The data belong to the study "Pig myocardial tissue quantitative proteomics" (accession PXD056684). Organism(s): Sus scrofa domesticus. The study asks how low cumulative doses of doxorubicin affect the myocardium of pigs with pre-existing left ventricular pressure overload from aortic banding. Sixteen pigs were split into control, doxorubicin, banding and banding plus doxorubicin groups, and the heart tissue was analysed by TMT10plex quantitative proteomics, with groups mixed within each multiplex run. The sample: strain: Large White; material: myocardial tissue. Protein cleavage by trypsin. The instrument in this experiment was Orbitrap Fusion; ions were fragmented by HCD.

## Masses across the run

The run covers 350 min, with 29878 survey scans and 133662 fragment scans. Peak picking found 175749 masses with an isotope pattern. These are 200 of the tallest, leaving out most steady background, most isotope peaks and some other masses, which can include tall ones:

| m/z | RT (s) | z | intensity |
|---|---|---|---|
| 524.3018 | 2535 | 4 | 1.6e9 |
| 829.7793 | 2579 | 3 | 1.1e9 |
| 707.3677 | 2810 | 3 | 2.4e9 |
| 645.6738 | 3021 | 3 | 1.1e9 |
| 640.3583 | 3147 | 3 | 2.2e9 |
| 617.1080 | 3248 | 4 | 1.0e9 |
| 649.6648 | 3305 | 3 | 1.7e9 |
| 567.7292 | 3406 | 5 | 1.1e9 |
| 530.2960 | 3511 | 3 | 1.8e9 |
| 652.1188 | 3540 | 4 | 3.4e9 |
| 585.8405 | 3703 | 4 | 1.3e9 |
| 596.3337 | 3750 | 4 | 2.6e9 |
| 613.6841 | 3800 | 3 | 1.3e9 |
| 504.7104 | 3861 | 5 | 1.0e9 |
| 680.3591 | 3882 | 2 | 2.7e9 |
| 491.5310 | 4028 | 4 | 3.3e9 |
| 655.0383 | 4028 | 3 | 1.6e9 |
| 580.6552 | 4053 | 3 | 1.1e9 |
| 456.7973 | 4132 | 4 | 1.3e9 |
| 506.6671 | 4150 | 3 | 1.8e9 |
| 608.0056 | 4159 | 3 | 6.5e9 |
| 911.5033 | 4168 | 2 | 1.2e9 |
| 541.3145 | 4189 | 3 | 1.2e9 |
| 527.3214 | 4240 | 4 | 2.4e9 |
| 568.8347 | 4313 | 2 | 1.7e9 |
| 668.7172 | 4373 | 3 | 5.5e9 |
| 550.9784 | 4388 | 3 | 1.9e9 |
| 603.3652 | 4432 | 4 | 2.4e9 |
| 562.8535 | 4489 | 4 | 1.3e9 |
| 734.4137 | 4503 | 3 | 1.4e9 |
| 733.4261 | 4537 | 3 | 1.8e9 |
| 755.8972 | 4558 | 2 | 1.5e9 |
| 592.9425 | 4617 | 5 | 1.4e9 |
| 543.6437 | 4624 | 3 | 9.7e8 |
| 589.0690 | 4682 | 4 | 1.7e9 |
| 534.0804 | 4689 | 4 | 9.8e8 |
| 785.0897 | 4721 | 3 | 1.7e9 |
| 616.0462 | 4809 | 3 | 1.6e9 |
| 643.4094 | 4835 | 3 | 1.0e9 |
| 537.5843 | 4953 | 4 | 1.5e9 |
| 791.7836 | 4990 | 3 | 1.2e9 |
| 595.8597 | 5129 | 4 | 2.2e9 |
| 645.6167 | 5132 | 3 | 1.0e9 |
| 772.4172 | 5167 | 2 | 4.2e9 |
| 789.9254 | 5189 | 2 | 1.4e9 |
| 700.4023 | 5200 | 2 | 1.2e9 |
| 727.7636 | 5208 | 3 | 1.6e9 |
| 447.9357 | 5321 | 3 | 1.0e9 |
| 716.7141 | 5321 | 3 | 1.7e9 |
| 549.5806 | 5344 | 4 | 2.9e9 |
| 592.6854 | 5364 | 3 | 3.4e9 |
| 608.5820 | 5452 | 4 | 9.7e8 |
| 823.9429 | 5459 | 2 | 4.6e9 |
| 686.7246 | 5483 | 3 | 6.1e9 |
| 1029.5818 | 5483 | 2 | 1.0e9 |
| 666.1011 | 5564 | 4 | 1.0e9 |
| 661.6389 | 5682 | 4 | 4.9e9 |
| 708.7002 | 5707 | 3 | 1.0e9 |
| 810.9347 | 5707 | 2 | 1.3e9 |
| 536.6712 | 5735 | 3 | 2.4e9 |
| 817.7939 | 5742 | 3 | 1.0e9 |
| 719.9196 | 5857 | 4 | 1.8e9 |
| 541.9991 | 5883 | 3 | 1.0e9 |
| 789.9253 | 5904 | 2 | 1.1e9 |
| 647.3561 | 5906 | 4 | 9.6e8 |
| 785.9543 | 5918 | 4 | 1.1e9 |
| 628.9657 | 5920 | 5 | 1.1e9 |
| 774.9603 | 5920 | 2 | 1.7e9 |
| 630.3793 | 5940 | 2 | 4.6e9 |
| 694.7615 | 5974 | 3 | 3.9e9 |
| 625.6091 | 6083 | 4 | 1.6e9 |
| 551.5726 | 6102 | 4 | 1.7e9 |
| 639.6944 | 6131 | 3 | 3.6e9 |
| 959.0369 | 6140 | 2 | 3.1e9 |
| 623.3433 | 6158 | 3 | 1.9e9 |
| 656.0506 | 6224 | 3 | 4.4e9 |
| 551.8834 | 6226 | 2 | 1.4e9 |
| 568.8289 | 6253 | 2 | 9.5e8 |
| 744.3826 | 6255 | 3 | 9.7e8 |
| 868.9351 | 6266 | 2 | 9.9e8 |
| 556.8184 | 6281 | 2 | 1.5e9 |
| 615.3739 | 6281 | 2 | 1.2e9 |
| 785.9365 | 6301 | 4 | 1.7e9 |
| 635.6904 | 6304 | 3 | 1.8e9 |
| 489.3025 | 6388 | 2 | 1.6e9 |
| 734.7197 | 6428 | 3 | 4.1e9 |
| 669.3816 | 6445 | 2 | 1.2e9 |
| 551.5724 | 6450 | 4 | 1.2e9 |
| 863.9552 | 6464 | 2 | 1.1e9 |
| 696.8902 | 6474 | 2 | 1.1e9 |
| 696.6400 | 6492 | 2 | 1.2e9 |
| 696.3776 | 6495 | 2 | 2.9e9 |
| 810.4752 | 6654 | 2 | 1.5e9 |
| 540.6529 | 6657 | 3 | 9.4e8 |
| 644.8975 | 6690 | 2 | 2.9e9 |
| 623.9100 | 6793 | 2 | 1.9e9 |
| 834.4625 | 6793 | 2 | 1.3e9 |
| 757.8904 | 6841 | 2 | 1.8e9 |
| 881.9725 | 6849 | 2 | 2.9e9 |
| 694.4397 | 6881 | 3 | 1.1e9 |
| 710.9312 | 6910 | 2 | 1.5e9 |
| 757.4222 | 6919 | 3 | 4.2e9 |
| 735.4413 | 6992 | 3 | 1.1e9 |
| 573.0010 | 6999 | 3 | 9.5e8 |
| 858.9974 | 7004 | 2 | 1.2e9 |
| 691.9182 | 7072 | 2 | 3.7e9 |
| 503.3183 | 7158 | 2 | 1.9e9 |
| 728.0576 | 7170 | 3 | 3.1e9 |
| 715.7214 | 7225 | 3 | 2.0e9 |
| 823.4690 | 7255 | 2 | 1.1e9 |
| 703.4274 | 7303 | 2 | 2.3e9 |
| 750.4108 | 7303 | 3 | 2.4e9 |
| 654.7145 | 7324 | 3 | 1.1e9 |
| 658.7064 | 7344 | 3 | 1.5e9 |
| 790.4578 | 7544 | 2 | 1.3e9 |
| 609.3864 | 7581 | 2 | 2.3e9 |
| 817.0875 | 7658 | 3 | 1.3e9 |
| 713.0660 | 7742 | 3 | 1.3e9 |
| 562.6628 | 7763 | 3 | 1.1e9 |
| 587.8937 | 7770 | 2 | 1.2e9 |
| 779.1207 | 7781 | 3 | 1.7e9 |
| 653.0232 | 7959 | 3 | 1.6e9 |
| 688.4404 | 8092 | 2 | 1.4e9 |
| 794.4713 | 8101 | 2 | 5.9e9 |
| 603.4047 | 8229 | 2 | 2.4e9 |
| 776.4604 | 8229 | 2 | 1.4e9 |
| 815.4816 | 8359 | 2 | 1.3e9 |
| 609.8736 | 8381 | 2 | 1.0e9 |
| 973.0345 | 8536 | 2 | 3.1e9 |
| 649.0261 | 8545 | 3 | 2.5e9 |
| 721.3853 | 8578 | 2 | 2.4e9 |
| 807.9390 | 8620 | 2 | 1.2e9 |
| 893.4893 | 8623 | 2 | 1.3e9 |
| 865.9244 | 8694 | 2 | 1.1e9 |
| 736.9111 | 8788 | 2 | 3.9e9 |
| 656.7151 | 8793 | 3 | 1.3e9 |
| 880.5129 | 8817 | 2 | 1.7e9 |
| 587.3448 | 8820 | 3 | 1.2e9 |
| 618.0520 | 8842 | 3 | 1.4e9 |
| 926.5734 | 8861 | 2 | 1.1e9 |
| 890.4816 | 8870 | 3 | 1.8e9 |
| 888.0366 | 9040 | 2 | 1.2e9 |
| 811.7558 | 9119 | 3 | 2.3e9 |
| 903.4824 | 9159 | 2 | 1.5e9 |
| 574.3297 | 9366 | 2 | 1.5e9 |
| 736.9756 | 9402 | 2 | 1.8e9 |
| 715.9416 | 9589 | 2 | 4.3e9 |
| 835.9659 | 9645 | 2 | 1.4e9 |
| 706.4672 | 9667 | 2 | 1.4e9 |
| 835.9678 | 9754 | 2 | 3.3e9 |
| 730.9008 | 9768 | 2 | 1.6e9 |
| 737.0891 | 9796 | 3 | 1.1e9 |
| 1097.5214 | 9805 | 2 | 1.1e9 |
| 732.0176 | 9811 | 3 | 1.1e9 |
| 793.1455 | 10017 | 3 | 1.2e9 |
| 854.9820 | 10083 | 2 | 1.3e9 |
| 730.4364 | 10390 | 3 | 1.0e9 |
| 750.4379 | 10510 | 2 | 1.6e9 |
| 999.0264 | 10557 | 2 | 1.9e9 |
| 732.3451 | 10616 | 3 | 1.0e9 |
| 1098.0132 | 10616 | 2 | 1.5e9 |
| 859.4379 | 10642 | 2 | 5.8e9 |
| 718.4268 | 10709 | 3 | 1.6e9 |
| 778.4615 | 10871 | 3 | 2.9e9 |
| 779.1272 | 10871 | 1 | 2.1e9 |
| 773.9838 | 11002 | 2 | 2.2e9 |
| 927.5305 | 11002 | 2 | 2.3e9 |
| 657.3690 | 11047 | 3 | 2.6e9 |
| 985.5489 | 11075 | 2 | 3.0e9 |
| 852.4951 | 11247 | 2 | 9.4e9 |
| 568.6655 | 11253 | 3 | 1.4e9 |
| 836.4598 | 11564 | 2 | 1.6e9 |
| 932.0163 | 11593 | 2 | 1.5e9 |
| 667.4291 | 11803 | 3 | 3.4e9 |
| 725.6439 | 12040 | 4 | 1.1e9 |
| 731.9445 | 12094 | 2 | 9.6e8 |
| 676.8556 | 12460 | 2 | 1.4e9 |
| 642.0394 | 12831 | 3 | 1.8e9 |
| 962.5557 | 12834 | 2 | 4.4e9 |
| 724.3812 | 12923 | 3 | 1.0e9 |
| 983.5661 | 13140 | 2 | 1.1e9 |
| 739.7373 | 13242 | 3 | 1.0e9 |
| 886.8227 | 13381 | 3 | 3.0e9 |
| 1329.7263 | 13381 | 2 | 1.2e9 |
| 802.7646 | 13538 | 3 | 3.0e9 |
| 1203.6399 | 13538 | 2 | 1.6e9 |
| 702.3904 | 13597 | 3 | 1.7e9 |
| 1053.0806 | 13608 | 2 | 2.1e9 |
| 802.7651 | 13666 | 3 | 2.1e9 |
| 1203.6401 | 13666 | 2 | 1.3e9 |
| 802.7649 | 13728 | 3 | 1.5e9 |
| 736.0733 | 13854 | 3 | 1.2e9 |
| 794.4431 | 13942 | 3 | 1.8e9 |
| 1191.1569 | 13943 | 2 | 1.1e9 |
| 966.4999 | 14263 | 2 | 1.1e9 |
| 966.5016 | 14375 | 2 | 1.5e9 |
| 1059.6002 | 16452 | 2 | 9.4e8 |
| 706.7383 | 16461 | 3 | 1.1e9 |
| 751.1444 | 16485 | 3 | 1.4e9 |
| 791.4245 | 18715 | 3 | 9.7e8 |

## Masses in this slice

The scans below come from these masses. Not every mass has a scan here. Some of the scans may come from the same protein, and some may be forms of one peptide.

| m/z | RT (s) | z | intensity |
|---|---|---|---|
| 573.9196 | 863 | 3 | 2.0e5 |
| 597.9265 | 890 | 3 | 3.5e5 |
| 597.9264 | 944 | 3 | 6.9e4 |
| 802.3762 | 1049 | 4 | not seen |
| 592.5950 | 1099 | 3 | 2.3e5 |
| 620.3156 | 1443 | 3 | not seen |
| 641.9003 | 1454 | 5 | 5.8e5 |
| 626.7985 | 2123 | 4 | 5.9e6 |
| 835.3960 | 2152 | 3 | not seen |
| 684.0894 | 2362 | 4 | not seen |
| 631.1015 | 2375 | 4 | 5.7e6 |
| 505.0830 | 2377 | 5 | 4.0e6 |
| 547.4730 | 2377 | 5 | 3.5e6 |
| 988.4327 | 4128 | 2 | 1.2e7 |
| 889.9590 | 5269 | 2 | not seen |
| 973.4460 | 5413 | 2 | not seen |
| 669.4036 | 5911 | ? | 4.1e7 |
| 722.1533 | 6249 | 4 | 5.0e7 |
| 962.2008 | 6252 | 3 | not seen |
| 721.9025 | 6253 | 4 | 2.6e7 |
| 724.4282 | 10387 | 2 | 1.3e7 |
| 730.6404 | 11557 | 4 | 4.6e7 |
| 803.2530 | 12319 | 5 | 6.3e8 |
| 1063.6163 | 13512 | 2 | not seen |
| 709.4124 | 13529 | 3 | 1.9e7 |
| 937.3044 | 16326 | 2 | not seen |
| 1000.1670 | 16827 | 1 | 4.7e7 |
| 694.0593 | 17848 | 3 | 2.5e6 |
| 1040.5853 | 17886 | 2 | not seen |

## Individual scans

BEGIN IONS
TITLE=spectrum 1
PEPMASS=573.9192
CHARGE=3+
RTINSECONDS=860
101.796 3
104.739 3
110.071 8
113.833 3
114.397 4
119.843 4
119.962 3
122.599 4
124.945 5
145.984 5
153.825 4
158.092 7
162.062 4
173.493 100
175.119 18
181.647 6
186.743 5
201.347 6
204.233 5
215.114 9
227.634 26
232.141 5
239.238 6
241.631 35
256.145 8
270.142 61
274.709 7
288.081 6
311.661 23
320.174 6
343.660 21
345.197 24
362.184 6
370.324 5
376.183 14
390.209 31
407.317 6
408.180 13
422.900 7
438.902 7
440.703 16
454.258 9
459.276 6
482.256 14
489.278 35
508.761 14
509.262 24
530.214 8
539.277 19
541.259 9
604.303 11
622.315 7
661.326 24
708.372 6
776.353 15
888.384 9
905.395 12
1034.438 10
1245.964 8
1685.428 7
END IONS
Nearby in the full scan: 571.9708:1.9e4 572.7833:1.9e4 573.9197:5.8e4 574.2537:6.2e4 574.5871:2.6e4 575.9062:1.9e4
Annotated peaks:
y1	175.119
y2	232.141
y4	390.209
y5	489.278
y6	604.303
y7	661.326
y8	776.353
y9	905.395
y10	1034.438
b1	345.197
b2	482.256
b2++	241.631
b3	539.277
b3++	270.142
b4++	343.660
b5++	408.180
b7++	530.214
y1-NH3	158.092
y2-NH3	215.114
b4-CH4SO	622.315
a2	454.258
int. DGD	288.081
imm(H)	110.071
First choice: (+229.16)-DHGM(+15.99)EEDGDVSAGR (prob. 99%)

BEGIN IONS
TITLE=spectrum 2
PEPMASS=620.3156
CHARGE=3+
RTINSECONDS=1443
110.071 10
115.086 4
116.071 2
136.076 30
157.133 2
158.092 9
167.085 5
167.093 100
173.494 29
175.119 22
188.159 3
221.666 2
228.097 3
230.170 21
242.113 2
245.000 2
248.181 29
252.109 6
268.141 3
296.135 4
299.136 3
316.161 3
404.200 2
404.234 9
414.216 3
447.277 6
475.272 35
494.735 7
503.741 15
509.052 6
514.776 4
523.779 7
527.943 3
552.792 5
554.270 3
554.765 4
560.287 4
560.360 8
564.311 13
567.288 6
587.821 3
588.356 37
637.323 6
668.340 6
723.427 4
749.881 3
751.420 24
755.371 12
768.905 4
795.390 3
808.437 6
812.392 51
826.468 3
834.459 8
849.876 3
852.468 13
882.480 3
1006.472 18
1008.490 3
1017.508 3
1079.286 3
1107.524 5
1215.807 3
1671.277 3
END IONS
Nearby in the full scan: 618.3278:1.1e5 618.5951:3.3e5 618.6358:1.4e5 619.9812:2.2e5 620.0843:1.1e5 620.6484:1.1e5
Annotated peaks: no ion series assigned
First choice: no confident match

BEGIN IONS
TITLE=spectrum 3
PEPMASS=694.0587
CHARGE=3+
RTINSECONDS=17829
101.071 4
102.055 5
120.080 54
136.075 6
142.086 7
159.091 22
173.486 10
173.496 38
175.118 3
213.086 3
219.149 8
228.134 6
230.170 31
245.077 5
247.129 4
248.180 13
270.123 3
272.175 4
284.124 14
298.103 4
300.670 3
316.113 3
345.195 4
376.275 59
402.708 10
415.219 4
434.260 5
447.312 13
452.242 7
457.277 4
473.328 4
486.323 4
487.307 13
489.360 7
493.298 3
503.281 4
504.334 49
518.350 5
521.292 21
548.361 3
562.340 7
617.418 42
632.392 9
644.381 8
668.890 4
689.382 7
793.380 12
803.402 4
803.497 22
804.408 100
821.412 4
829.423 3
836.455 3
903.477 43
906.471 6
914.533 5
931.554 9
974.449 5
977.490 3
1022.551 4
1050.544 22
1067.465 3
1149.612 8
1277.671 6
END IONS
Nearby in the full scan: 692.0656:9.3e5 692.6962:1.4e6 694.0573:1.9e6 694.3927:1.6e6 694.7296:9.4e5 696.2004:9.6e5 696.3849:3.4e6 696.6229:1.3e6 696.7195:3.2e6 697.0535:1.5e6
Annotated peaks:
y1	376.275
y2	504.334
y3	617.418
y4	803.497
y5	931.554
b2	434.260
b3	521.292
b5	689.382
b6	804.408
b7	903.477
b8	1050.544
b9	1149.612
b10	1277.671
y2-H2O	486.323
y2-NH3	487.307
y5-NH3	914.533
b3-H2O	503.281
a3	493.298
a8	1022.551
int. VQ	228.134
int. PAD	284.124
imm(Q)	101.071
imm(F)	120.080
imm(W)	159.091
intact tag	230.170
First choice: (+229.16)-GFSPADVFVQWLQK(+229.16) (prob. 99%)

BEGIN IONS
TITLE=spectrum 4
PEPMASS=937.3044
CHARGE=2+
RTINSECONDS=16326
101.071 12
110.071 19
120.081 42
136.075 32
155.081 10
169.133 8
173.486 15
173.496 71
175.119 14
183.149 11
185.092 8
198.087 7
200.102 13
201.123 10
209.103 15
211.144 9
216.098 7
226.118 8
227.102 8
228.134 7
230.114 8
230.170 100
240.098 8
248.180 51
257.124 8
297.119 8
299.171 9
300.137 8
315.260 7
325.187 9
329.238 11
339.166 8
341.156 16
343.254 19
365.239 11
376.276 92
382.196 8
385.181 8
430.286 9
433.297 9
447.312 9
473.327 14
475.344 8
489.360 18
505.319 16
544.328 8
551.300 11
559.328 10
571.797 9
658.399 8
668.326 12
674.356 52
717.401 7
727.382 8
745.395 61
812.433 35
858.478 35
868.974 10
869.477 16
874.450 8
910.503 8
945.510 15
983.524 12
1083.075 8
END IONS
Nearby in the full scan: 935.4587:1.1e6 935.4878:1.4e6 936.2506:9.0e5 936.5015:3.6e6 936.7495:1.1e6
Annotated peaks: no ion series assigned
First choice: unknown

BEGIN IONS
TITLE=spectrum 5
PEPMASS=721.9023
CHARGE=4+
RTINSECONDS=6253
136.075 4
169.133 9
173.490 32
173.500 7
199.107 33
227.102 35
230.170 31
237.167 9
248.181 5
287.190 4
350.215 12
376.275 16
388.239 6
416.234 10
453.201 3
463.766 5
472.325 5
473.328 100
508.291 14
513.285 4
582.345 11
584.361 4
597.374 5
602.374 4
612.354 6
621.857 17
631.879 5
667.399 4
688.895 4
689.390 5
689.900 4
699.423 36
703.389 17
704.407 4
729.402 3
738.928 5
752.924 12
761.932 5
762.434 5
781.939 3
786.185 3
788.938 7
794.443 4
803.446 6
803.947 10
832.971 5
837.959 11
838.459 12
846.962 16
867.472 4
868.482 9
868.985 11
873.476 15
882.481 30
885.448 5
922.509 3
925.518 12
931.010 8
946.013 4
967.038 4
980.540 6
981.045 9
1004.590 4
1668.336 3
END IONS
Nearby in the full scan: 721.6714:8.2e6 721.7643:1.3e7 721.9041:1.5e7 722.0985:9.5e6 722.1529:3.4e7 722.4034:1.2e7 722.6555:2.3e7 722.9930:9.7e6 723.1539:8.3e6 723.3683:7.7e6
Annotated peaks:
y1	376.275
y2	473.328
y2++	237.167
y3	602.374
y4	699.423
y4++	350.215
y6	925.518
y16+++	729.402
b1	287.190
b2	416.234
b3	513.285
b4	612.354
b7	885.448
b8++	621.857
b9++	703.389
b10++	752.924
b11++	803.446
b12++	846.962
b13++	882.481
b14++	931.010
b15++	980.540
y3-H2O	584.361
b11-H2O++	794.443
b12-H2O++	837.959
b13-H2O++	873.476
a2	388.239
int. EP-CO	199.107
int. EP	227.102
imm(Y)	136.075
intact tag	230.170
b11++ isotope	803.947
b12-H2O++ isotope	838.459
b15++ isotope	981.045
First choice: (+229.16)-GEPVSADK(+229.16)YVTSAPVPEPEPK(+229.16) (prob. 99%)

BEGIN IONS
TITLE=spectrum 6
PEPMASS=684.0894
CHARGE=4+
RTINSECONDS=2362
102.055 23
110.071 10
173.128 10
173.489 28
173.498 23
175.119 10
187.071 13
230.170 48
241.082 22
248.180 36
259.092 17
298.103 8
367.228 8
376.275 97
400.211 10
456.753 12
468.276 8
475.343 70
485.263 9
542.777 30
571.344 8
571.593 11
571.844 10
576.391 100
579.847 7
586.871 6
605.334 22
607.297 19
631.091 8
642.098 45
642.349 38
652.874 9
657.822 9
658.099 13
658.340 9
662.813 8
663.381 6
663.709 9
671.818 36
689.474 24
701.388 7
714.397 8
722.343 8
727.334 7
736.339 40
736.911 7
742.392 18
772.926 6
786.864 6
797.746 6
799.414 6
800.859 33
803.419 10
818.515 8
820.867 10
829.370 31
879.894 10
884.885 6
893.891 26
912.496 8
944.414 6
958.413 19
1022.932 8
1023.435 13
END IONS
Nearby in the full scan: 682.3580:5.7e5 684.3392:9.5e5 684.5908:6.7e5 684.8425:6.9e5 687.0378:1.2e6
Annotated peaks:
y1	376.275
y2	475.343
y3	576.391
y4	689.474
y5	818.515
b1	367.228
b2	468.276
b3	605.334
b4	742.392
b5	799.414
b5++	400.211
b6	912.496
b6++	456.753
b7++	485.263
b8++	542.777
b9++	607.297
b10++	671.818
b11++	736.339
b12++	800.859
b13++	829.370
b14++	893.891
b15++	958.413
b16++	1022.932
b10-H2O++	662.813
b11-H2O++	727.334
b14-H2O++	884.885
a4	714.397
int. EG	187.071
int. EE-H2O	241.082
int. EE	259.092
imm(E)	102.055
imm(H)	110.071
intact tag	230.170
b16++ isotope	1023.435
First choice: (+229.16)-HTHHGLGDEEEEGEEEITVK(+229.16) (prob. 99%)

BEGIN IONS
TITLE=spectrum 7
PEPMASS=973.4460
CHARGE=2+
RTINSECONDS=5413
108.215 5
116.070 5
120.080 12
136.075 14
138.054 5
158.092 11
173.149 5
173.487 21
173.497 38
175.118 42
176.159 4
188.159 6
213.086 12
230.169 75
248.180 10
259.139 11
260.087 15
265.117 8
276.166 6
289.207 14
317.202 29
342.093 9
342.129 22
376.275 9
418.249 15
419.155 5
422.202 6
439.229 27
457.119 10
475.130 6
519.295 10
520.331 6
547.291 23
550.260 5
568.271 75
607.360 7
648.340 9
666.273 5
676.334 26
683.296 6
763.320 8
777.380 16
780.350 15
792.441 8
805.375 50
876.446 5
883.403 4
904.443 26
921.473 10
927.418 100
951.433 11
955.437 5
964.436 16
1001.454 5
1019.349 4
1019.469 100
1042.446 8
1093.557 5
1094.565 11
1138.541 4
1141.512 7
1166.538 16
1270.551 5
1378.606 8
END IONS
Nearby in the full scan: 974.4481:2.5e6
Annotated peaks:
y1	175.118
y2	276.166
y3	439.229
y4	568.271
y5	683.296
y6	780.350
y7	927.418
y8	1042.446
y9	1141.512
y10	1270.551
b1	317.202
b2	418.249
b3	547.291
b4	676.334
b5	805.375
b6	904.443
b7	1019.469
b8	1166.538
b10	1378.606
y1-NH3	158.092
y2-NH3	259.139
y3-NH3	422.202
y4-H2O	550.260
y5-NH3	666.273
y6-NH3	763.320
b7-H2O	1001.454
a1	289.207
a3	519.295
a4	648.340
a5	777.380
a6	876.446
a8	1138.541
precursor-H2O++	964.436
int. PD	213.086
int. YT	265.117
int. PDE	342.129
imm(F)	120.080
imm(Y)	136.075
intact tag	230.169
First choice: (+229.16)-STEEEVDFPDEYTR (prob. 99%)

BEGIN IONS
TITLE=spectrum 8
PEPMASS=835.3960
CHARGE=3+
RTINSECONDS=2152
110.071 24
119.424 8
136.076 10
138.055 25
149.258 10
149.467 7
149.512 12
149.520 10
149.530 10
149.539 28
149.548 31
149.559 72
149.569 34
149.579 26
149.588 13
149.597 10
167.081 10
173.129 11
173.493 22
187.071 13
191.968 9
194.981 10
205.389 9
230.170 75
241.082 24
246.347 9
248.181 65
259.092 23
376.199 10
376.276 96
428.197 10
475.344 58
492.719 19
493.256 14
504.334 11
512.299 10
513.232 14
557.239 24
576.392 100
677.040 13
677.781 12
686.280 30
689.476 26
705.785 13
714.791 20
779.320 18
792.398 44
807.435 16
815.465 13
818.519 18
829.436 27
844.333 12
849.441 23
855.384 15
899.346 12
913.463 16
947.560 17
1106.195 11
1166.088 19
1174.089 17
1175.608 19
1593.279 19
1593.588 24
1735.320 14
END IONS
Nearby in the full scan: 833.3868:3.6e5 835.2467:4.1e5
Against scan 6, this peptide measures about 229.16 Da lighter. Recurring here: that scan's y1, y2, y3, y4 and y5. Shifted by that mass, divided by the ion's charge: that scan's b4 to 513.232, b8++ to 428.197, b9++ to 492.719, b10++ to 557.239, b12++ to 686.280.
Annotated peaks:
y1	376.276
y2	475.344
y3	576.392
y4	689.476
y5	818.519
y6	947.560
b4	513.232
b8	855.384
b8++	428.197
b9++	492.719
b10++	557.239
b12++	686.280
b13++	714.791
b14++	779.320
b13-H2O++	705.785
b16-H2O++	899.346
imm(H)	110.071
intact tag	230.170
First choice: HTHHGLGDEEEEGEEEITVK(+229.16) (prob. 99%)

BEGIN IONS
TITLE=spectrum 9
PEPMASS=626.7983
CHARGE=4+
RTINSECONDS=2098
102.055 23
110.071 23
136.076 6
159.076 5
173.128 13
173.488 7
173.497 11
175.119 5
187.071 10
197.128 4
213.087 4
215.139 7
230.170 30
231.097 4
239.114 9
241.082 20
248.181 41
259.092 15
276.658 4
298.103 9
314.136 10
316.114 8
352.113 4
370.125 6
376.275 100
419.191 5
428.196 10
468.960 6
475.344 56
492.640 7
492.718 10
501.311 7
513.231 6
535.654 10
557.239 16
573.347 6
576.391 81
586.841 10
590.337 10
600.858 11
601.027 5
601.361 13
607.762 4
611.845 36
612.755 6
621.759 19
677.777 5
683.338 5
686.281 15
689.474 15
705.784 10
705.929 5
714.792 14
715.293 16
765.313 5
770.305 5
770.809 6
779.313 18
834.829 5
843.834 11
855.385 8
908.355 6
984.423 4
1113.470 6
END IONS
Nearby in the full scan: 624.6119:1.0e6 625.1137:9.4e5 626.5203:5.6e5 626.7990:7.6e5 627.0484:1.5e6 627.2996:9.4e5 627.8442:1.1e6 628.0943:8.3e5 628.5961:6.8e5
Same neutral mass as scan 8, at another charge. Recurring here: that scan's b10++, b12++, b13++, b14++, y1, y2, y3 and y4.
Annotated peaks:
y1	376.275
y2	475.344
y3	576.391
y4	689.474
b2	239.114
b4	513.231
b6	683.338
b8	855.385
b8++	428.196
b9	984.423
b9++	492.718
b10	1113.470
b10++	557.239
b11++	621.759
b12++	686.281
b13++	714.792
b14++	779.313
b15++	843.834
b16++	908.355
b8-H2O++	419.191
b11-H2O++	612.755
b13-H2O++	705.784
b14-H2O++	770.305
b15-H2O++	834.829
int. EG-CO	159.076
int. EG	187.071
int. IT-H2O	197.128
int. IT	215.139
int. EE-CO	231.097
int. EE-H2O	241.082
int. EE	259.092
int. EEG-H2O	298.103
int. EEG	316.114
imm(E)	102.055
imm(H)	110.071
intact tag	230.170
b13++ isotope	715.293
b14-H2O++ isotope	770.809
First choice: HTHHGLGDEEEEGEEEITVK(+229.16) (prob. 99%)

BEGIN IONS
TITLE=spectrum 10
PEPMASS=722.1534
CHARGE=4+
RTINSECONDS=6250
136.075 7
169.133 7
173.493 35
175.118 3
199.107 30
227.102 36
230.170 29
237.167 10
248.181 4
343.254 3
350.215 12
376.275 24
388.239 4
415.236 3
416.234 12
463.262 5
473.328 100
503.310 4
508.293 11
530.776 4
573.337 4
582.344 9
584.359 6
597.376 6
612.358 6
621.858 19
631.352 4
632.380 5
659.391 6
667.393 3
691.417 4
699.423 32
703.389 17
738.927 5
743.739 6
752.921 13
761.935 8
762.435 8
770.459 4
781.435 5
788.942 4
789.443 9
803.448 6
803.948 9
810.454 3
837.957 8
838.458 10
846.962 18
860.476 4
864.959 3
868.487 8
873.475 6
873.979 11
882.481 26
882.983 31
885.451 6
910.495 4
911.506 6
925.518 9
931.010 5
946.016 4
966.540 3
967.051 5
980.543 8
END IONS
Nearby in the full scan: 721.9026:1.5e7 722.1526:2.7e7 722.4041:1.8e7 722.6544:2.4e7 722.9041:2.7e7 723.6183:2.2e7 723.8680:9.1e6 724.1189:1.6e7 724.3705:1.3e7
Annotated peaks:
y1	376.275
y2	473.328
y2++	237.167
y4	699.423
y4++	350.215
y6	925.518
y6++	463.262
b2	416.234
b4	612.358
b7	885.451
b8++	621.858
b9++	703.389
b10++	752.921
b11++	803.448
b12++	846.962
b13++	882.481
b14++	931.010
b15++	980.543
y3-H2O	584.359
y5-H2O	810.454
y10-H2O++	631.352
b12-H2O++	837.957
b13-H2O++	873.475
a2	388.239
int. EP-CO	199.107
int. EP	227.102
imm(Y)	136.075
intact tag	230.170
b11++ isotope	803.948
b12-H2O++ isotope	838.458
b13-H2O++ isotope	873.979
b13++ isotope	882.983
First choice: (+229.16)-GEPVSADK(+229.16)YVTSAPVPEPEPK(+229.16) isolated at M+1 (prob. 99%)

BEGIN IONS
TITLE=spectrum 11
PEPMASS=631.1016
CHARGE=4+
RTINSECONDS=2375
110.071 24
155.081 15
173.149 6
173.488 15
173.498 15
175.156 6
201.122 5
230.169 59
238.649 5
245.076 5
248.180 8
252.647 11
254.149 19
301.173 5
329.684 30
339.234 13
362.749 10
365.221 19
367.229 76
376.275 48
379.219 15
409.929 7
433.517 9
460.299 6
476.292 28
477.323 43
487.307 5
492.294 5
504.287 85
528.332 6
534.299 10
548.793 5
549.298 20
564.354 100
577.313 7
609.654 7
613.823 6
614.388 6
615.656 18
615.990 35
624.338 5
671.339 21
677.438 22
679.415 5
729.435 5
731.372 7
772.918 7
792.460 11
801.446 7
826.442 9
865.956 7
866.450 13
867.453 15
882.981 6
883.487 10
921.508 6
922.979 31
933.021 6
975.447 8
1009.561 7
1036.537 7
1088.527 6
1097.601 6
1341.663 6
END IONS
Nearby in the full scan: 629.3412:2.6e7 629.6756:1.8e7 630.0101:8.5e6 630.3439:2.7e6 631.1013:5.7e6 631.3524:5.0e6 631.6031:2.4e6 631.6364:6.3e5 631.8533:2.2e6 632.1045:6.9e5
Annotated peaks:
y1	376.275
y2	477.323
y3	564.354
y4	677.438
y5	792.460
y6	921.508
y7	1036.537
y10++	826.442
y11++	882.981
y14++	1009.561
b1	367.229
b2	504.287
b2++	252.647
b3++	301.173
b4++	329.684
b5++	379.219
b7++	614.388
b7+++	409.929
b10+++	534.299
b11+++	577.313
b12++	922.979
b12+++	615.656
y2-NH3	460.299
a1	339.234
a2	476.292
int. PG	155.081
int. IS	201.122
int. ED	245.076
int. PGV	254.149
int. K(+229.16)E	487.307
int. LK(+229.16)EE	729.435
int. K(+229.16)EED	731.372
imm(H)	110.071
intact tag	230.169
b12+++ isotope	615.990
y11++ isotope	883.487
First choice: (+229.16)-HHPGVLK(+229.16)EEDEDISTK(+229.16) (prob. 99%)

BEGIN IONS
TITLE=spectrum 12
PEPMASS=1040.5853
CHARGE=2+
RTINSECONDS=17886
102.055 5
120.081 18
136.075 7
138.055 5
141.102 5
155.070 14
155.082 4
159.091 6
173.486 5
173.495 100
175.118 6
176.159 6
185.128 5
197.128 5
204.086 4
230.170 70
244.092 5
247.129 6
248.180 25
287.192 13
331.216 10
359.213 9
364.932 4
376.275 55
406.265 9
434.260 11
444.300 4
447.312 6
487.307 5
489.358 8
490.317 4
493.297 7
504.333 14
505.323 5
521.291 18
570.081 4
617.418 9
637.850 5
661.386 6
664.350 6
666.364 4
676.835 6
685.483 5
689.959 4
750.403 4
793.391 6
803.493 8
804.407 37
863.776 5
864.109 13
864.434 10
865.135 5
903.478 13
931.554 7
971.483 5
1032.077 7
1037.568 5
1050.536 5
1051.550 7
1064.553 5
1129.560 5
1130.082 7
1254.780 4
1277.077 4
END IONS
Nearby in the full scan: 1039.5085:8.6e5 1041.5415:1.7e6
The same neutral mass as scan 3, in a different charge state. Shared peaks include scan 3's b6, b7, b8, y1, y2, y3, y4 and y5.
Annotated peaks:
y1	376.275
y2	504.333
y3	617.418
y4	803.493
y5	931.554
b1	287.192
b2	434.260
b3	521.291
b6	804.407
b7	903.478
b8	1050.536
y2-NH3	487.307
a2	406.265
a3	493.297
precursor-NH3++	1032.077
imm(F)	120.081
imm(W)	159.091
intact tag	230.170
First choice: (+229.16)-GFSPADVFVQWLQK(+229.16) (prob. 99%)

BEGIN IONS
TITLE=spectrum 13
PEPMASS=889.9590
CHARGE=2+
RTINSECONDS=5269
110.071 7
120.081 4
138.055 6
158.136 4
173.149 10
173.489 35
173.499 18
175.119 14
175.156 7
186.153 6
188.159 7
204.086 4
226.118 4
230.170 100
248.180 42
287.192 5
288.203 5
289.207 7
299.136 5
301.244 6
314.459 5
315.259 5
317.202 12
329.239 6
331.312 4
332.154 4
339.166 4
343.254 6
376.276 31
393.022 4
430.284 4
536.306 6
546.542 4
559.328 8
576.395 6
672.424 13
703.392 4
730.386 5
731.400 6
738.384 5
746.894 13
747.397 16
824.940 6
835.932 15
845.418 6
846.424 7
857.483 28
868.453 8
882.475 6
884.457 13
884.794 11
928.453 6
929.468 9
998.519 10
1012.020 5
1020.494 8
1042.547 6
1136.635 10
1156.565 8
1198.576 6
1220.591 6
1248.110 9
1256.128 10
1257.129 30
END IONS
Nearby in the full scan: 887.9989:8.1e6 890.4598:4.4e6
Annotated peaks:
y1	175.119
y11	1220.591
b1	343.254
b2	430.284
b3	559.328
a1	315.259
intact tag	230.170
First choice: (+229.16)-ISELSLC(+57.02)DLAGSER (prob. 75%); something unlisted (prob. 25%)

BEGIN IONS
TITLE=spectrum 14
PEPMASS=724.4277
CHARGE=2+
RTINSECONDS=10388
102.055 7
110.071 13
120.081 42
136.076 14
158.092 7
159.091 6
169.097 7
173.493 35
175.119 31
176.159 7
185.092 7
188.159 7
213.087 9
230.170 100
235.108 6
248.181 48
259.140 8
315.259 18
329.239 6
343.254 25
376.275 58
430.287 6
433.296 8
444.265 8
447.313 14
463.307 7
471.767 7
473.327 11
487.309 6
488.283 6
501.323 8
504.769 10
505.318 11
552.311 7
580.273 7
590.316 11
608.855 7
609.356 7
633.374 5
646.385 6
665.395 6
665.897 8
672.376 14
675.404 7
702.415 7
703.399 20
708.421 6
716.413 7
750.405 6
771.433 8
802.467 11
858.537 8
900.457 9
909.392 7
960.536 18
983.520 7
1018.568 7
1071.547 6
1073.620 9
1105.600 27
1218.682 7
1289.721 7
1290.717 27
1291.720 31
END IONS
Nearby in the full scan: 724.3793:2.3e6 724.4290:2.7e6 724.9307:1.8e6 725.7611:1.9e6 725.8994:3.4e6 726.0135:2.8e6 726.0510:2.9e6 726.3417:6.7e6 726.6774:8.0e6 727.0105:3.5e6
Annotated peaks:
y1	175.119
y6	646.385
y8	858.537
y9	1018.568
y10	1105.600
b1	343.254
b2	430.287
b3	590.316
b4	703.399
b5	802.467
b7	960.536
b8	1073.620
y1-NH3	158.092
y2-NH3	259.140
a1	315.259
a4	675.404
intact tag	230.170
First choice: (+229.16)-LSC(+57.02)LVTGLVTR (prob. 99%)

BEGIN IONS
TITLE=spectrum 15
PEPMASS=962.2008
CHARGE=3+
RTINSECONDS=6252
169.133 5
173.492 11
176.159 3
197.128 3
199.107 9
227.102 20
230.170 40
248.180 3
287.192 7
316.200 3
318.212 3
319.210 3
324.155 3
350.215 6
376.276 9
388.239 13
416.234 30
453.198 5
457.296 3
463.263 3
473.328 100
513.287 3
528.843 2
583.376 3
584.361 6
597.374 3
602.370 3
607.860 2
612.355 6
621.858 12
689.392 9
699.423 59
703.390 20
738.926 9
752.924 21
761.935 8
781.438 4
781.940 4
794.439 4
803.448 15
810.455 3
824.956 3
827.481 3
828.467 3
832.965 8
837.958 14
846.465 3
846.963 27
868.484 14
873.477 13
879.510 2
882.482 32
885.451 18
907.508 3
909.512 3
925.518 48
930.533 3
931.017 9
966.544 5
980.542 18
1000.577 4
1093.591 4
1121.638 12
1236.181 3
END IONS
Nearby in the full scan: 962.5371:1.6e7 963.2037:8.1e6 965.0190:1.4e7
The same neutral mass as scan 5, in a different charge state and at about the same time. Recurring here: that scan's b14++, b15++, y1, y2, y3, y4, y4++ and y6.
Annotated peaks:
y1	376.276
y2	473.328
y3	602.370
y4	699.423
y4++	350.215
y5	828.467
y6	925.518
y6++	463.263
y8	1121.638
y14++	1000.577
b1	287.192
b2	416.234
b3	513.287
b4	612.355
b7	885.451
b8++	621.858
b9++	703.390
b10++	752.924
b11++	803.448
b12++	846.963
b13++	882.482
b14++	931.017
b15++	980.542
b17++	1093.591
y3-H2O	584.361
y5-H2O	810.455
y6-H2O	907.508
b11-H2O++	794.439
b12-H2O++	837.958
b13-H2O++	873.477
a2	388.239
int. PV-CO	169.133
int. PV	197.128
int. EP-CO	199.107
int. EP	227.102
int. PEP	324.155
int. PEPE	453.198
int. PVSADK(+229.16)	827.481
intact tag	230.170
First choice: (+229.16)-GEPVSADK(+229.16)YVTSAPVPEPEPK(+229.16) (prob. 99%)

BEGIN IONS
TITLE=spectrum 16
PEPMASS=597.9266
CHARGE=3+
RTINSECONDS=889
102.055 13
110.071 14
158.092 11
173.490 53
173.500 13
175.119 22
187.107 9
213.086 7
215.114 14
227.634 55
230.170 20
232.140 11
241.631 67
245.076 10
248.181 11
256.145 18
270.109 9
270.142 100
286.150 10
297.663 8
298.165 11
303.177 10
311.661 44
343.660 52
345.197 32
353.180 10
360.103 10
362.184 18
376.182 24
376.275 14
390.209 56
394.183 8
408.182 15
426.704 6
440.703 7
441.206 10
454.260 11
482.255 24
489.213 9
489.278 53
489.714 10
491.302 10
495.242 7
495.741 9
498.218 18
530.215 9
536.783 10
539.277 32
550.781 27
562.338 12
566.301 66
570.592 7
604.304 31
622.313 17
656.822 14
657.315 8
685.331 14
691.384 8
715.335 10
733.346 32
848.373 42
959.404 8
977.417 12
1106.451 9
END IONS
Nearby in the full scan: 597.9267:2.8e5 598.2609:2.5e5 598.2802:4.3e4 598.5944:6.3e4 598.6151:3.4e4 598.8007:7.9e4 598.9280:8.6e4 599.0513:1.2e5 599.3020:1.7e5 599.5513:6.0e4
Annotated peaks:
y1	175.119
y2	232.140
y3	303.177
y4	390.209
y5	489.278
y6	604.304
y7	733.346
y8	848.373
y9	977.417
y9++	489.213
y10	1106.451
b1	345.197
b2	482.255
b2++	241.631
b3	539.277
b3++	270.142
b4++	343.660
b5++	408.182
b7++	530.215
y1-NH3	158.092
y2-NH3	215.114
y3-NH3	286.150
y7-H2O	715.335
y9-H2O	959.404
b4-CH4SO	622.313
a2	454.260
int. VS	187.107
int. ED	245.076
int. DED	360.103
imm(E)	102.055
imm(H)	110.071
intact tag	230.170
y9++ isotope	489.714
First choice: (+229.16)-DHGM(+15.99)EEDEDVSAGR (prob. 99%)

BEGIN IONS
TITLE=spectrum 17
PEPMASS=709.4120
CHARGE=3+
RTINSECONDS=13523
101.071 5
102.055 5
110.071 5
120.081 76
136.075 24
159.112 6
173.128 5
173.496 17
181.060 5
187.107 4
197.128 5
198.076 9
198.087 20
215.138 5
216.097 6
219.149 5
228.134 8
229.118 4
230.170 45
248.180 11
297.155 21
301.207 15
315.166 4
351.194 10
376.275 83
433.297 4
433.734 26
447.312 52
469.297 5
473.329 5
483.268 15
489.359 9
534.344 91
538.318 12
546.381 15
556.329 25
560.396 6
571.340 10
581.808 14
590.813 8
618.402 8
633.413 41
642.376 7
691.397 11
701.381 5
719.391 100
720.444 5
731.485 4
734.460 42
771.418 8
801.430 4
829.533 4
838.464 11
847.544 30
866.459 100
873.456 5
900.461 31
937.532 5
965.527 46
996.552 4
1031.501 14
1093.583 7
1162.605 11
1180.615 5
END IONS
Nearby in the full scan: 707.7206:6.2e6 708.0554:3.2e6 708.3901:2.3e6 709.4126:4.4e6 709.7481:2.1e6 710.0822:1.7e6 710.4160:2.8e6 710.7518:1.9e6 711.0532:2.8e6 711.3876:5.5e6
Annotated peaks:
y1	376.275
y2	447.312
y3	534.344
y4	633.413
y5	734.460
y6	847.544
b1	301.207
b3	469.297
b4	556.329
b5	719.391
b6	866.459
b7	965.527
b8	1093.583
b9	1180.615
y6-H2O	829.533
b4-H2O	538.318
b5-H2O	701.381
b9-H2O	1162.605
a5	691.397
a6	838.464
a7	937.532
int. SV-CO	159.112
int. SV	187.107
int. LT-H2O	197.128
int. QS-H2O	198.087
int. LT	215.138
int. QS	216.097
int. VQ	228.134
int. VQS-H2O	297.155
int. VQS	315.166
imm(Q)	101.071
imm(F)	120.081
imm(Y)	136.075
intact tag	230.170
First choice: (+229.16)-APASYFVQSVLTVSAK(+229.16) (prob. 99%)

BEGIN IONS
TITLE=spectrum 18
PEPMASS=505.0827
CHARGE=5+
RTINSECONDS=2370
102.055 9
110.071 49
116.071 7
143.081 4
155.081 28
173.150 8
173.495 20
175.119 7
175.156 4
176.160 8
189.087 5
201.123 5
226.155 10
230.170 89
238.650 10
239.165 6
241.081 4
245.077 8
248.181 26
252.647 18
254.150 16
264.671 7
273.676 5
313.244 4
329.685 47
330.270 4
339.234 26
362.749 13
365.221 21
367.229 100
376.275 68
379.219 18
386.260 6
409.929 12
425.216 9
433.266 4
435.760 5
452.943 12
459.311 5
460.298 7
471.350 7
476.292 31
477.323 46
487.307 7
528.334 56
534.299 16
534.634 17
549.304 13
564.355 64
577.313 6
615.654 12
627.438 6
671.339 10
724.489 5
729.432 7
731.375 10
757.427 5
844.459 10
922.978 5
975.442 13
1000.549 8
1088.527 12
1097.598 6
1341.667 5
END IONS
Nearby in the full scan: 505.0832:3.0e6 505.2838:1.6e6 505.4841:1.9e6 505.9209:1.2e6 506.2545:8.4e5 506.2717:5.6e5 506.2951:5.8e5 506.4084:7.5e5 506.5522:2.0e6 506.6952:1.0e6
The same neutral mass as scan 11, in a different charge state and at about the same time. Recurring here: that scan's b7+++, b10+++, b11+++, b12++, b12+++, y1, y2 and y3.
Annotated peaks:
y1	376.275
y2	477.323
y2++	239.165
y3	564.355
b1	367.229
b2++	252.647
b4++	329.685
b5	757.427
b5++	379.219
b6++	435.760
b7+++	409.929
b8+++	452.943
b10+++	534.299
b11+++	577.313
b12++	922.978
b12+++	615.654
y2-H2O	459.311
y2-NH3	460.298
y3-H2O++	273.676
y14-H2O++	1000.549
a1	339.234
a2	476.292
a5	729.432
int. PG	155.081
int. ST	189.087
int. IS	201.123
int. ED	245.077
int. PGV	254.150
int. LK(+229.16)	471.350
int. K(+229.16)E	487.307
int. GVLK(+229.16)	627.438
int. PGVLK(+229.16)	724.489
int. K(+229.16)EED	731.375
imm(E)	102.055
imm(H)	110.071
intact tag	230.170
b10+++ isotope	534.634
First choice: (+229.16)-HHPGVLK(+229.16)EEDEDISTK(+229.16) (prob. 99%)

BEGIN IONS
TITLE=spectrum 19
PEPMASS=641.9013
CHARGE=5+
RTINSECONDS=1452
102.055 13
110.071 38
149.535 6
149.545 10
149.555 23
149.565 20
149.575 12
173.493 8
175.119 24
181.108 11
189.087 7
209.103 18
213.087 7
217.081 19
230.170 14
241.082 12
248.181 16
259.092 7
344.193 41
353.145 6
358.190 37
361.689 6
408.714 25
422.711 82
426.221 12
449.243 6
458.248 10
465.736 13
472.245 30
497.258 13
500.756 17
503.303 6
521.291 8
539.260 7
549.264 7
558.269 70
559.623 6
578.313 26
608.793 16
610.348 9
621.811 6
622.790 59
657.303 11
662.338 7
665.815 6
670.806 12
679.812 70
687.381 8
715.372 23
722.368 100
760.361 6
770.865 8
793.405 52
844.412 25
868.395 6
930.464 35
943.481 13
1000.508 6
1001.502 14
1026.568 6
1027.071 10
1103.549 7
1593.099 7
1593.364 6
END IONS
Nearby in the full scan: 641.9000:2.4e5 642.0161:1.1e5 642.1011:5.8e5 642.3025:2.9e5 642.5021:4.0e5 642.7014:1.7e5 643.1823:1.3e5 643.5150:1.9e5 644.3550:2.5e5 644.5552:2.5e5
Annotated peaks:
y1	175.119
y4	426.221
y5	497.258
y7	722.368
y7++	361.689
y8	793.405
y9	930.464
y9++	465.736
y10	1001.502
b2	521.291
b3	578.313
b4	715.372
b4++	358.190
b5	844.412
b5++	422.711
b6	943.481
b6++	472.245
b7	1000.508
b7++	500.756
b8++	558.269
b9++	622.790
b10++	679.812
y13-H2O++	621.811
b8-H2O++	549.264
b10-H2O++	670.806
b12-H2O++	770.865
a4	687.381
int. AH-CO	181.108
int. SE-CO	189.087
int. AH	209.103
int. SE	217.081
int. EE-H2O	241.082
int. EE	259.092
imm(E)	102.055
imm(H)	110.071
intact tag	230.170
First choice: (+229.16)-YQGHEVGDENISEEEGTTAHAPQAGGHR (prob. 99%)

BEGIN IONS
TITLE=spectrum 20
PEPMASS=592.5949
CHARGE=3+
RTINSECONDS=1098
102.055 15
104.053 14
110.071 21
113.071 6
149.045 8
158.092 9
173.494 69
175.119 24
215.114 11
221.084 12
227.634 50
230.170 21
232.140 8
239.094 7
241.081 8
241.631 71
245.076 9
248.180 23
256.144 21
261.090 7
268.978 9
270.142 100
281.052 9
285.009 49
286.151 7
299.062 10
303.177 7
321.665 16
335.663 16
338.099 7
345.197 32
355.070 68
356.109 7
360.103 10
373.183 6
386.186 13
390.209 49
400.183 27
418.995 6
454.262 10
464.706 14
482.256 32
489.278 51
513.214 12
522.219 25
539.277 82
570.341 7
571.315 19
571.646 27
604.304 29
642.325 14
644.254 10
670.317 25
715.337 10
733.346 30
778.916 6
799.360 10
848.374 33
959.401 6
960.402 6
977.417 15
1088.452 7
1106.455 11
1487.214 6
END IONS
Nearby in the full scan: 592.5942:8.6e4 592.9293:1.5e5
Relative to scan 16, the neutral mass is about 16.00 Da lighter. Recurring here: that scan's y3, y4, y5, y6, y7, y8, y9 and y10. Moved by the same mass, divided by the ion's charge: that scan's b4++ to 335.663, b5++ to 400.183, b7++ to 522.219.
Annotated peaks:
y1	175.119
y2	232.140
y3	303.177
y4	390.209
y5	489.278
y6	604.304
y7	733.346
y8	848.374
y9	977.417
y10	1106.455
b1	345.197
b2	482.256
b2++	241.631
b3	539.277
b3++	270.142
b4	670.317
b4++	335.663
b5	799.360
b5++	400.183
b6++	464.706
b7++	522.219
b9++	644.254
y1-NH3	158.092
y2-NH3	215.114
y3-NH3	286.151
y4-NH3	373.183
y7-H2O	715.337
y9-H2O	959.401
y10-H2O	1088.452
b7-H2O++	513.214
a2	454.262
a4	642.325
int. ED	245.076
int. ME	261.090
int. DED	360.103
imm(E)	102.055
imm(M)	104.053
imm(H)	110.071
intact tag	230.170
y9-H2O isotope	960.402
First choice: (+229.16)-DHGMEEDEDVSAGR (prob. 99%)

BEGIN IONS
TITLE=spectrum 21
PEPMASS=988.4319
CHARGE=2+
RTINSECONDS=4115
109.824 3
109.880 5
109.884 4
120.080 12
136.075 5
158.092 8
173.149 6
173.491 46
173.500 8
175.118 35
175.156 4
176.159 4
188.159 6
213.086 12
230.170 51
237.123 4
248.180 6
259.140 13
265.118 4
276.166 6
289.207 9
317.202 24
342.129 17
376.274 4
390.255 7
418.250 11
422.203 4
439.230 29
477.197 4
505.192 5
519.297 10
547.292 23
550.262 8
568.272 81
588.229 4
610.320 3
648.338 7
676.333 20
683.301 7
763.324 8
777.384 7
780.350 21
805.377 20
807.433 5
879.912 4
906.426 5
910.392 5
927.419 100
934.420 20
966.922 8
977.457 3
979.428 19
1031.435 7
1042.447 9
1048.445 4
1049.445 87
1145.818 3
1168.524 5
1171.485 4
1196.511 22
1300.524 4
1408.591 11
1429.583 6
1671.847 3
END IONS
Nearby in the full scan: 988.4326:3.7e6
Annotated peaks:
y1	175.118
y2	276.166
y3	439.230
y4	568.272
y5	683.301
y6	780.350
y7	927.419
y8	1042.447
y9	1171.485
y10	1300.524
y11	1429.583
b1	317.202
b2	418.250
b3	547.292
b4	676.333
b5	805.377
b6	934.420
b7	1049.445
b8	1196.511
b10	1408.591
y1-NH3	158.092
y2-NH3	259.140
y3-NH3	422.203
y4-H2O	550.262
y6-NH3	763.324
y7-NH3	910.392
b7-H2O	1031.435
a1	289.207
a2	390.255
a3	519.297
a4	648.338
a5	777.384
a6	906.426
a8	1168.524
precursor-H2O++	979.428
int. PD	213.086
int. YT-CO	237.123
int. YT	265.118
int. PDE	342.129
int. PDEY	505.192
imm(F)	120.080
imm(Y)	136.075
intact tag	230.170
First choice: (+229.16)-STEEEEDFPDEYTR (prob. 99%)

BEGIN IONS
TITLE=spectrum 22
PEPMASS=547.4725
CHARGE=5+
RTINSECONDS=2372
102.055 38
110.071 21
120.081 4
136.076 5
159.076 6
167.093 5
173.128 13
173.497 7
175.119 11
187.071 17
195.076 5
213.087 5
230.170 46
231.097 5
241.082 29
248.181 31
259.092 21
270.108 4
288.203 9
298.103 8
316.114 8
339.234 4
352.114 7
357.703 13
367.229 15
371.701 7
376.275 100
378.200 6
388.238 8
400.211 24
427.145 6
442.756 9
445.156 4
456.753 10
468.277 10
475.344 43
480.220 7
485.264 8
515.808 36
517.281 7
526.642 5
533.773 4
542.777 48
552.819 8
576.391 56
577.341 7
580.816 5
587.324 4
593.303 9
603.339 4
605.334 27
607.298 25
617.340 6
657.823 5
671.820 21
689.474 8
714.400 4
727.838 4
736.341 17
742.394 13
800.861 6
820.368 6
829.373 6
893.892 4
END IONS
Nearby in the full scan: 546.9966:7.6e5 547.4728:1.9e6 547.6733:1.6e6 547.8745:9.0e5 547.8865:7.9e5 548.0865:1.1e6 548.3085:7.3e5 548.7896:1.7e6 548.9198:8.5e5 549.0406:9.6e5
Same neutral mass as scan 6, in a different charge state and at about the same time. Recurring here: scan 6's b11++, b12++, b13++, b14++, y1, y2, y3 and y4.
Annotated peaks:
y1	376.275
y2	475.344
y3	576.391
y4	689.474
b1	367.229
b2	468.277
b3	605.334
b4	742.394
b4++	371.701
b5++	400.211
b6++	456.753
b7++	485.264
b8++	542.777
b9++	607.298
b10++	671.820
b11++	736.341
b12++	800.861
b13++	829.373
b14++	893.892
b3-H2O	587.324
b8-H2O++	533.773
b13-H2O++	820.368
a1	339.234
a3	577.341
a4	714.400
int. EG-CO	159.076
int. EG	187.071
int. EE-CO	231.097
int. EE-H2O	241.082
int. EE	259.092
int. EEG-H2O	298.103
int. EEG	316.114
int. EEEG	445.156
imm(E)	102.055
imm(H)	110.071
intact tag	230.170
First choice: (+229.16)-HTHHGLGDEEEEGEEEITVK(+229.16) (prob. 99%)

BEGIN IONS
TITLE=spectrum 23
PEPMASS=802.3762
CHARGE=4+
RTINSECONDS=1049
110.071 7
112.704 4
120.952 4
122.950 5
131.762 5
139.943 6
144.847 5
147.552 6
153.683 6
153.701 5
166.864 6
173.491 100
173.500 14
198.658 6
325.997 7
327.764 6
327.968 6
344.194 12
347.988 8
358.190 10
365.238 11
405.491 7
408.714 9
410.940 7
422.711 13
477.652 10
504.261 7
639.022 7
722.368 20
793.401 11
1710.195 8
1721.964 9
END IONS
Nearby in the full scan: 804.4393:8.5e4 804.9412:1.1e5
Annotated peaks:
y7	722.368
y8	793.401
b4++	358.190
b5++	422.711
b2-NH3	504.261
a1	365.238
imm(H)	110.071
First choice: (+229.16)-YQGHEVGDENISEEEGTTAHAPQAGGHR isolated at M+1 (prob. 60%); something unlisted (prob. 40%)

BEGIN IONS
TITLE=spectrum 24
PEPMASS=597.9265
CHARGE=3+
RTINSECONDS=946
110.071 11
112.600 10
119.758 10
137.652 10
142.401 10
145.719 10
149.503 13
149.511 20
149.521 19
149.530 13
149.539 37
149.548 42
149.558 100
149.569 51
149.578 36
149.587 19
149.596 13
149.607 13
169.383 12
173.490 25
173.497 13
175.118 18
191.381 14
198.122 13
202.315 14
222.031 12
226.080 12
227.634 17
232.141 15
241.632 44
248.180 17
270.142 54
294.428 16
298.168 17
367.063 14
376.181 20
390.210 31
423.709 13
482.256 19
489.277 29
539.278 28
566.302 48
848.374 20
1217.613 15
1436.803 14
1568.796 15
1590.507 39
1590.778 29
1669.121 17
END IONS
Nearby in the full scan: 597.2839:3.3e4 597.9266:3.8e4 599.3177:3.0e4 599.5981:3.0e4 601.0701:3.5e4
Same precursor as scan 16. Shared peaks include that scan's b2++, b3, b3++, y1, y2, y4, y5 and y8.
Annotated peaks:
y1	175.118
y2	232.141
y4	390.210
y5	489.277
y8	848.374
b2	482.256
b2++	241.632
b3	539.278
b3++	270.142
imm(H)	110.071
First choice: (+229.16)-DHGM(+15.99)EEDEDVSAGR (prob. 99%)

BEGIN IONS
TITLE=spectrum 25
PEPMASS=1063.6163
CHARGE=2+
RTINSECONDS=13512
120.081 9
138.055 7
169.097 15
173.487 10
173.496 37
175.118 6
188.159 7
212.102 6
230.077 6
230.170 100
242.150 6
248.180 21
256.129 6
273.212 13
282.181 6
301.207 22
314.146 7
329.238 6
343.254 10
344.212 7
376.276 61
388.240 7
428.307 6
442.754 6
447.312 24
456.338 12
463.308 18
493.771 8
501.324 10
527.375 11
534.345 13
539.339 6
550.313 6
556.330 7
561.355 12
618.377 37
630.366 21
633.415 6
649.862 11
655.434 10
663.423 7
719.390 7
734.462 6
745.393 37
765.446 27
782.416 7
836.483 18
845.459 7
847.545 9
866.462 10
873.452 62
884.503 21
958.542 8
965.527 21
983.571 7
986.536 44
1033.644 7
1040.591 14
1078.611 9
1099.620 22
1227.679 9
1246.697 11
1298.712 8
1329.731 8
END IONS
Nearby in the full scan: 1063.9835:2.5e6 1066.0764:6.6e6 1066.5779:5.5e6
Same neutral mass as scan 17, at another charge and at about the same time. The peaks in common include scan 17's b6, b7, y1, y2, y3, y4, y5 and y6.
Annotated peaks:
y1	376.276
y2	447.312
y3	534.345
y4	633.415
y5	734.462
y6	847.545
y8	1033.644
b1	301.207
b4	556.330
b5	719.390
b6	866.462
b7	965.527
a1	273.212
int. PAS	256.129
imm(F)	120.081
intact tag	230.170
First choice: (+229.16)-APASYFVQSVLTVSAK(+229.16) (prob. 99%)

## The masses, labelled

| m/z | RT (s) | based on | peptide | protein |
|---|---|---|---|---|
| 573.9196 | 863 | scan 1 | (+229.16)-DHGM(+15.99)EEDGDVSAGR | HRC |
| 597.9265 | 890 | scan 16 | (+229.16)-DHGM(+15.99)EEDEDVSAGR | a variant or close relative of HRC |
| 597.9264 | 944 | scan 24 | (+229.16)-DHGM(+15.99)EEDEDVSAGR | a variant or close relative of HRC |
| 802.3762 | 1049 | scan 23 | (+229.16)-YQGHEVGDENISEEEGTTAHAPQAGGHR isolated at M+1 (uncertain) | HRC, if the peptide is right |
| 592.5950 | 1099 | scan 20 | (+229.16)-DHGMEEDEDVSAGR | a variant or close relative of HRC |
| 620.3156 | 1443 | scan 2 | unknown | - |
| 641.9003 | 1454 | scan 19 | (+229.16)-YQGHEVGDENISEEEGTTAHAPQAGGHR | HRC |
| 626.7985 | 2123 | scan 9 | HTHHGLGDEEEEGEEEITVK(+229.16) | HRC |
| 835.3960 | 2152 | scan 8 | HTHHGLGDEEEEGEEEITVK(+229.16) | HRC |
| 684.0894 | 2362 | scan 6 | (+229.16)-HTHHGLGDEEEEGEEEITVK(+229.16) | HRC |
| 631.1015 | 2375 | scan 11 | (+229.16)-HHPGVLK(+229.16)EEDEDISTK(+229.16) | HRC |
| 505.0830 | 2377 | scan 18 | (+229.16)-HHPGVLK(+229.16)EEDEDISTK(+229.16) | HRC |
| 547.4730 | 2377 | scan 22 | (+229.16)-HTHHGLGDEEEEGEEEITVK(+229.16) | HRC |
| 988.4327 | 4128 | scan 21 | (+229.16)-STEEEEDFPDEYTR | a variant or close relative of HRC |
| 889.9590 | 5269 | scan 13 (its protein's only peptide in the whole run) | (+229.16)-ISELSLC(+57.02)DLAGSER (uncertain) | KIF20A, if the peptide is right (rests on one peptide) |
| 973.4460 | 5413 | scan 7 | (+229.16)-STEEEVDFPDEYTR | HRC |
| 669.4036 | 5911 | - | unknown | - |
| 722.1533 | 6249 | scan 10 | (+229.16)-GEPVSADK(+229.16)YVTSAPVPEPEPK(+229.16) isolated at M+1 | Ig mu chain C region (A0A8D0WBN2) |
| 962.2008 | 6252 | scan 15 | (+229.16)-GEPVSADK(+229.16)YVTSAPVPEPEPK(+229.16) | Ig mu chain C region (A0A8D0WBN2) |
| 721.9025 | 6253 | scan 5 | (+229.16)-GEPVSADK(+229.16)YVTSAPVPEPEPK(+229.16) | Ig mu chain C region (A0A8D0WBN2) |
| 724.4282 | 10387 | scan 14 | (+229.16)-LSC(+57.02)LVTGLVTR | Ig mu chain C region (A0A8D0WBN2) |
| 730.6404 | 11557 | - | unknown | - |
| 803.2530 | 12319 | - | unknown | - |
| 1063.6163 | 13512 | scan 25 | (+229.16)-APASYFVQSVLTVSAK(+229.16) | Ig mu chain C region (A0A8D0WBN2) |
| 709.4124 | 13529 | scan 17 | (+229.16)-APASYFVQSVLTVSAK(+229.16) | Ig mu chain C region (A0A8D0WBN2) |
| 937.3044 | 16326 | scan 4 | unknown | - |
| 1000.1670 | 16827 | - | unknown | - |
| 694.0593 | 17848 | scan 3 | (+229.16)-GFSPADVFVQWLQK(+229.16) | Ig mu chain C region (A0A8D0WBN2) |
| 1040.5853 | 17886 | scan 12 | (+229.16)-GFSPADVFVQWLQK(+229.16) | Ig mu chain C region (A0A8D0WBN2) |

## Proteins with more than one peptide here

- Scans 1, 6, 7, 8, 9, 11, 16, 18, 19, 20, 21, 22 and 24: 7 peptides of Histidine rich calcium binding protein (HRC, A0A8D0TWF8) or of its close relatives. Scan 23 may belong here too.
- Scans 3, 5, 10, 12, 14, 15, 17 and 25: 4 peptides of Ig mu chain C region (A0A8D0WBN2). These scans cover residues 428-438 and 541-591 of its 662 residues.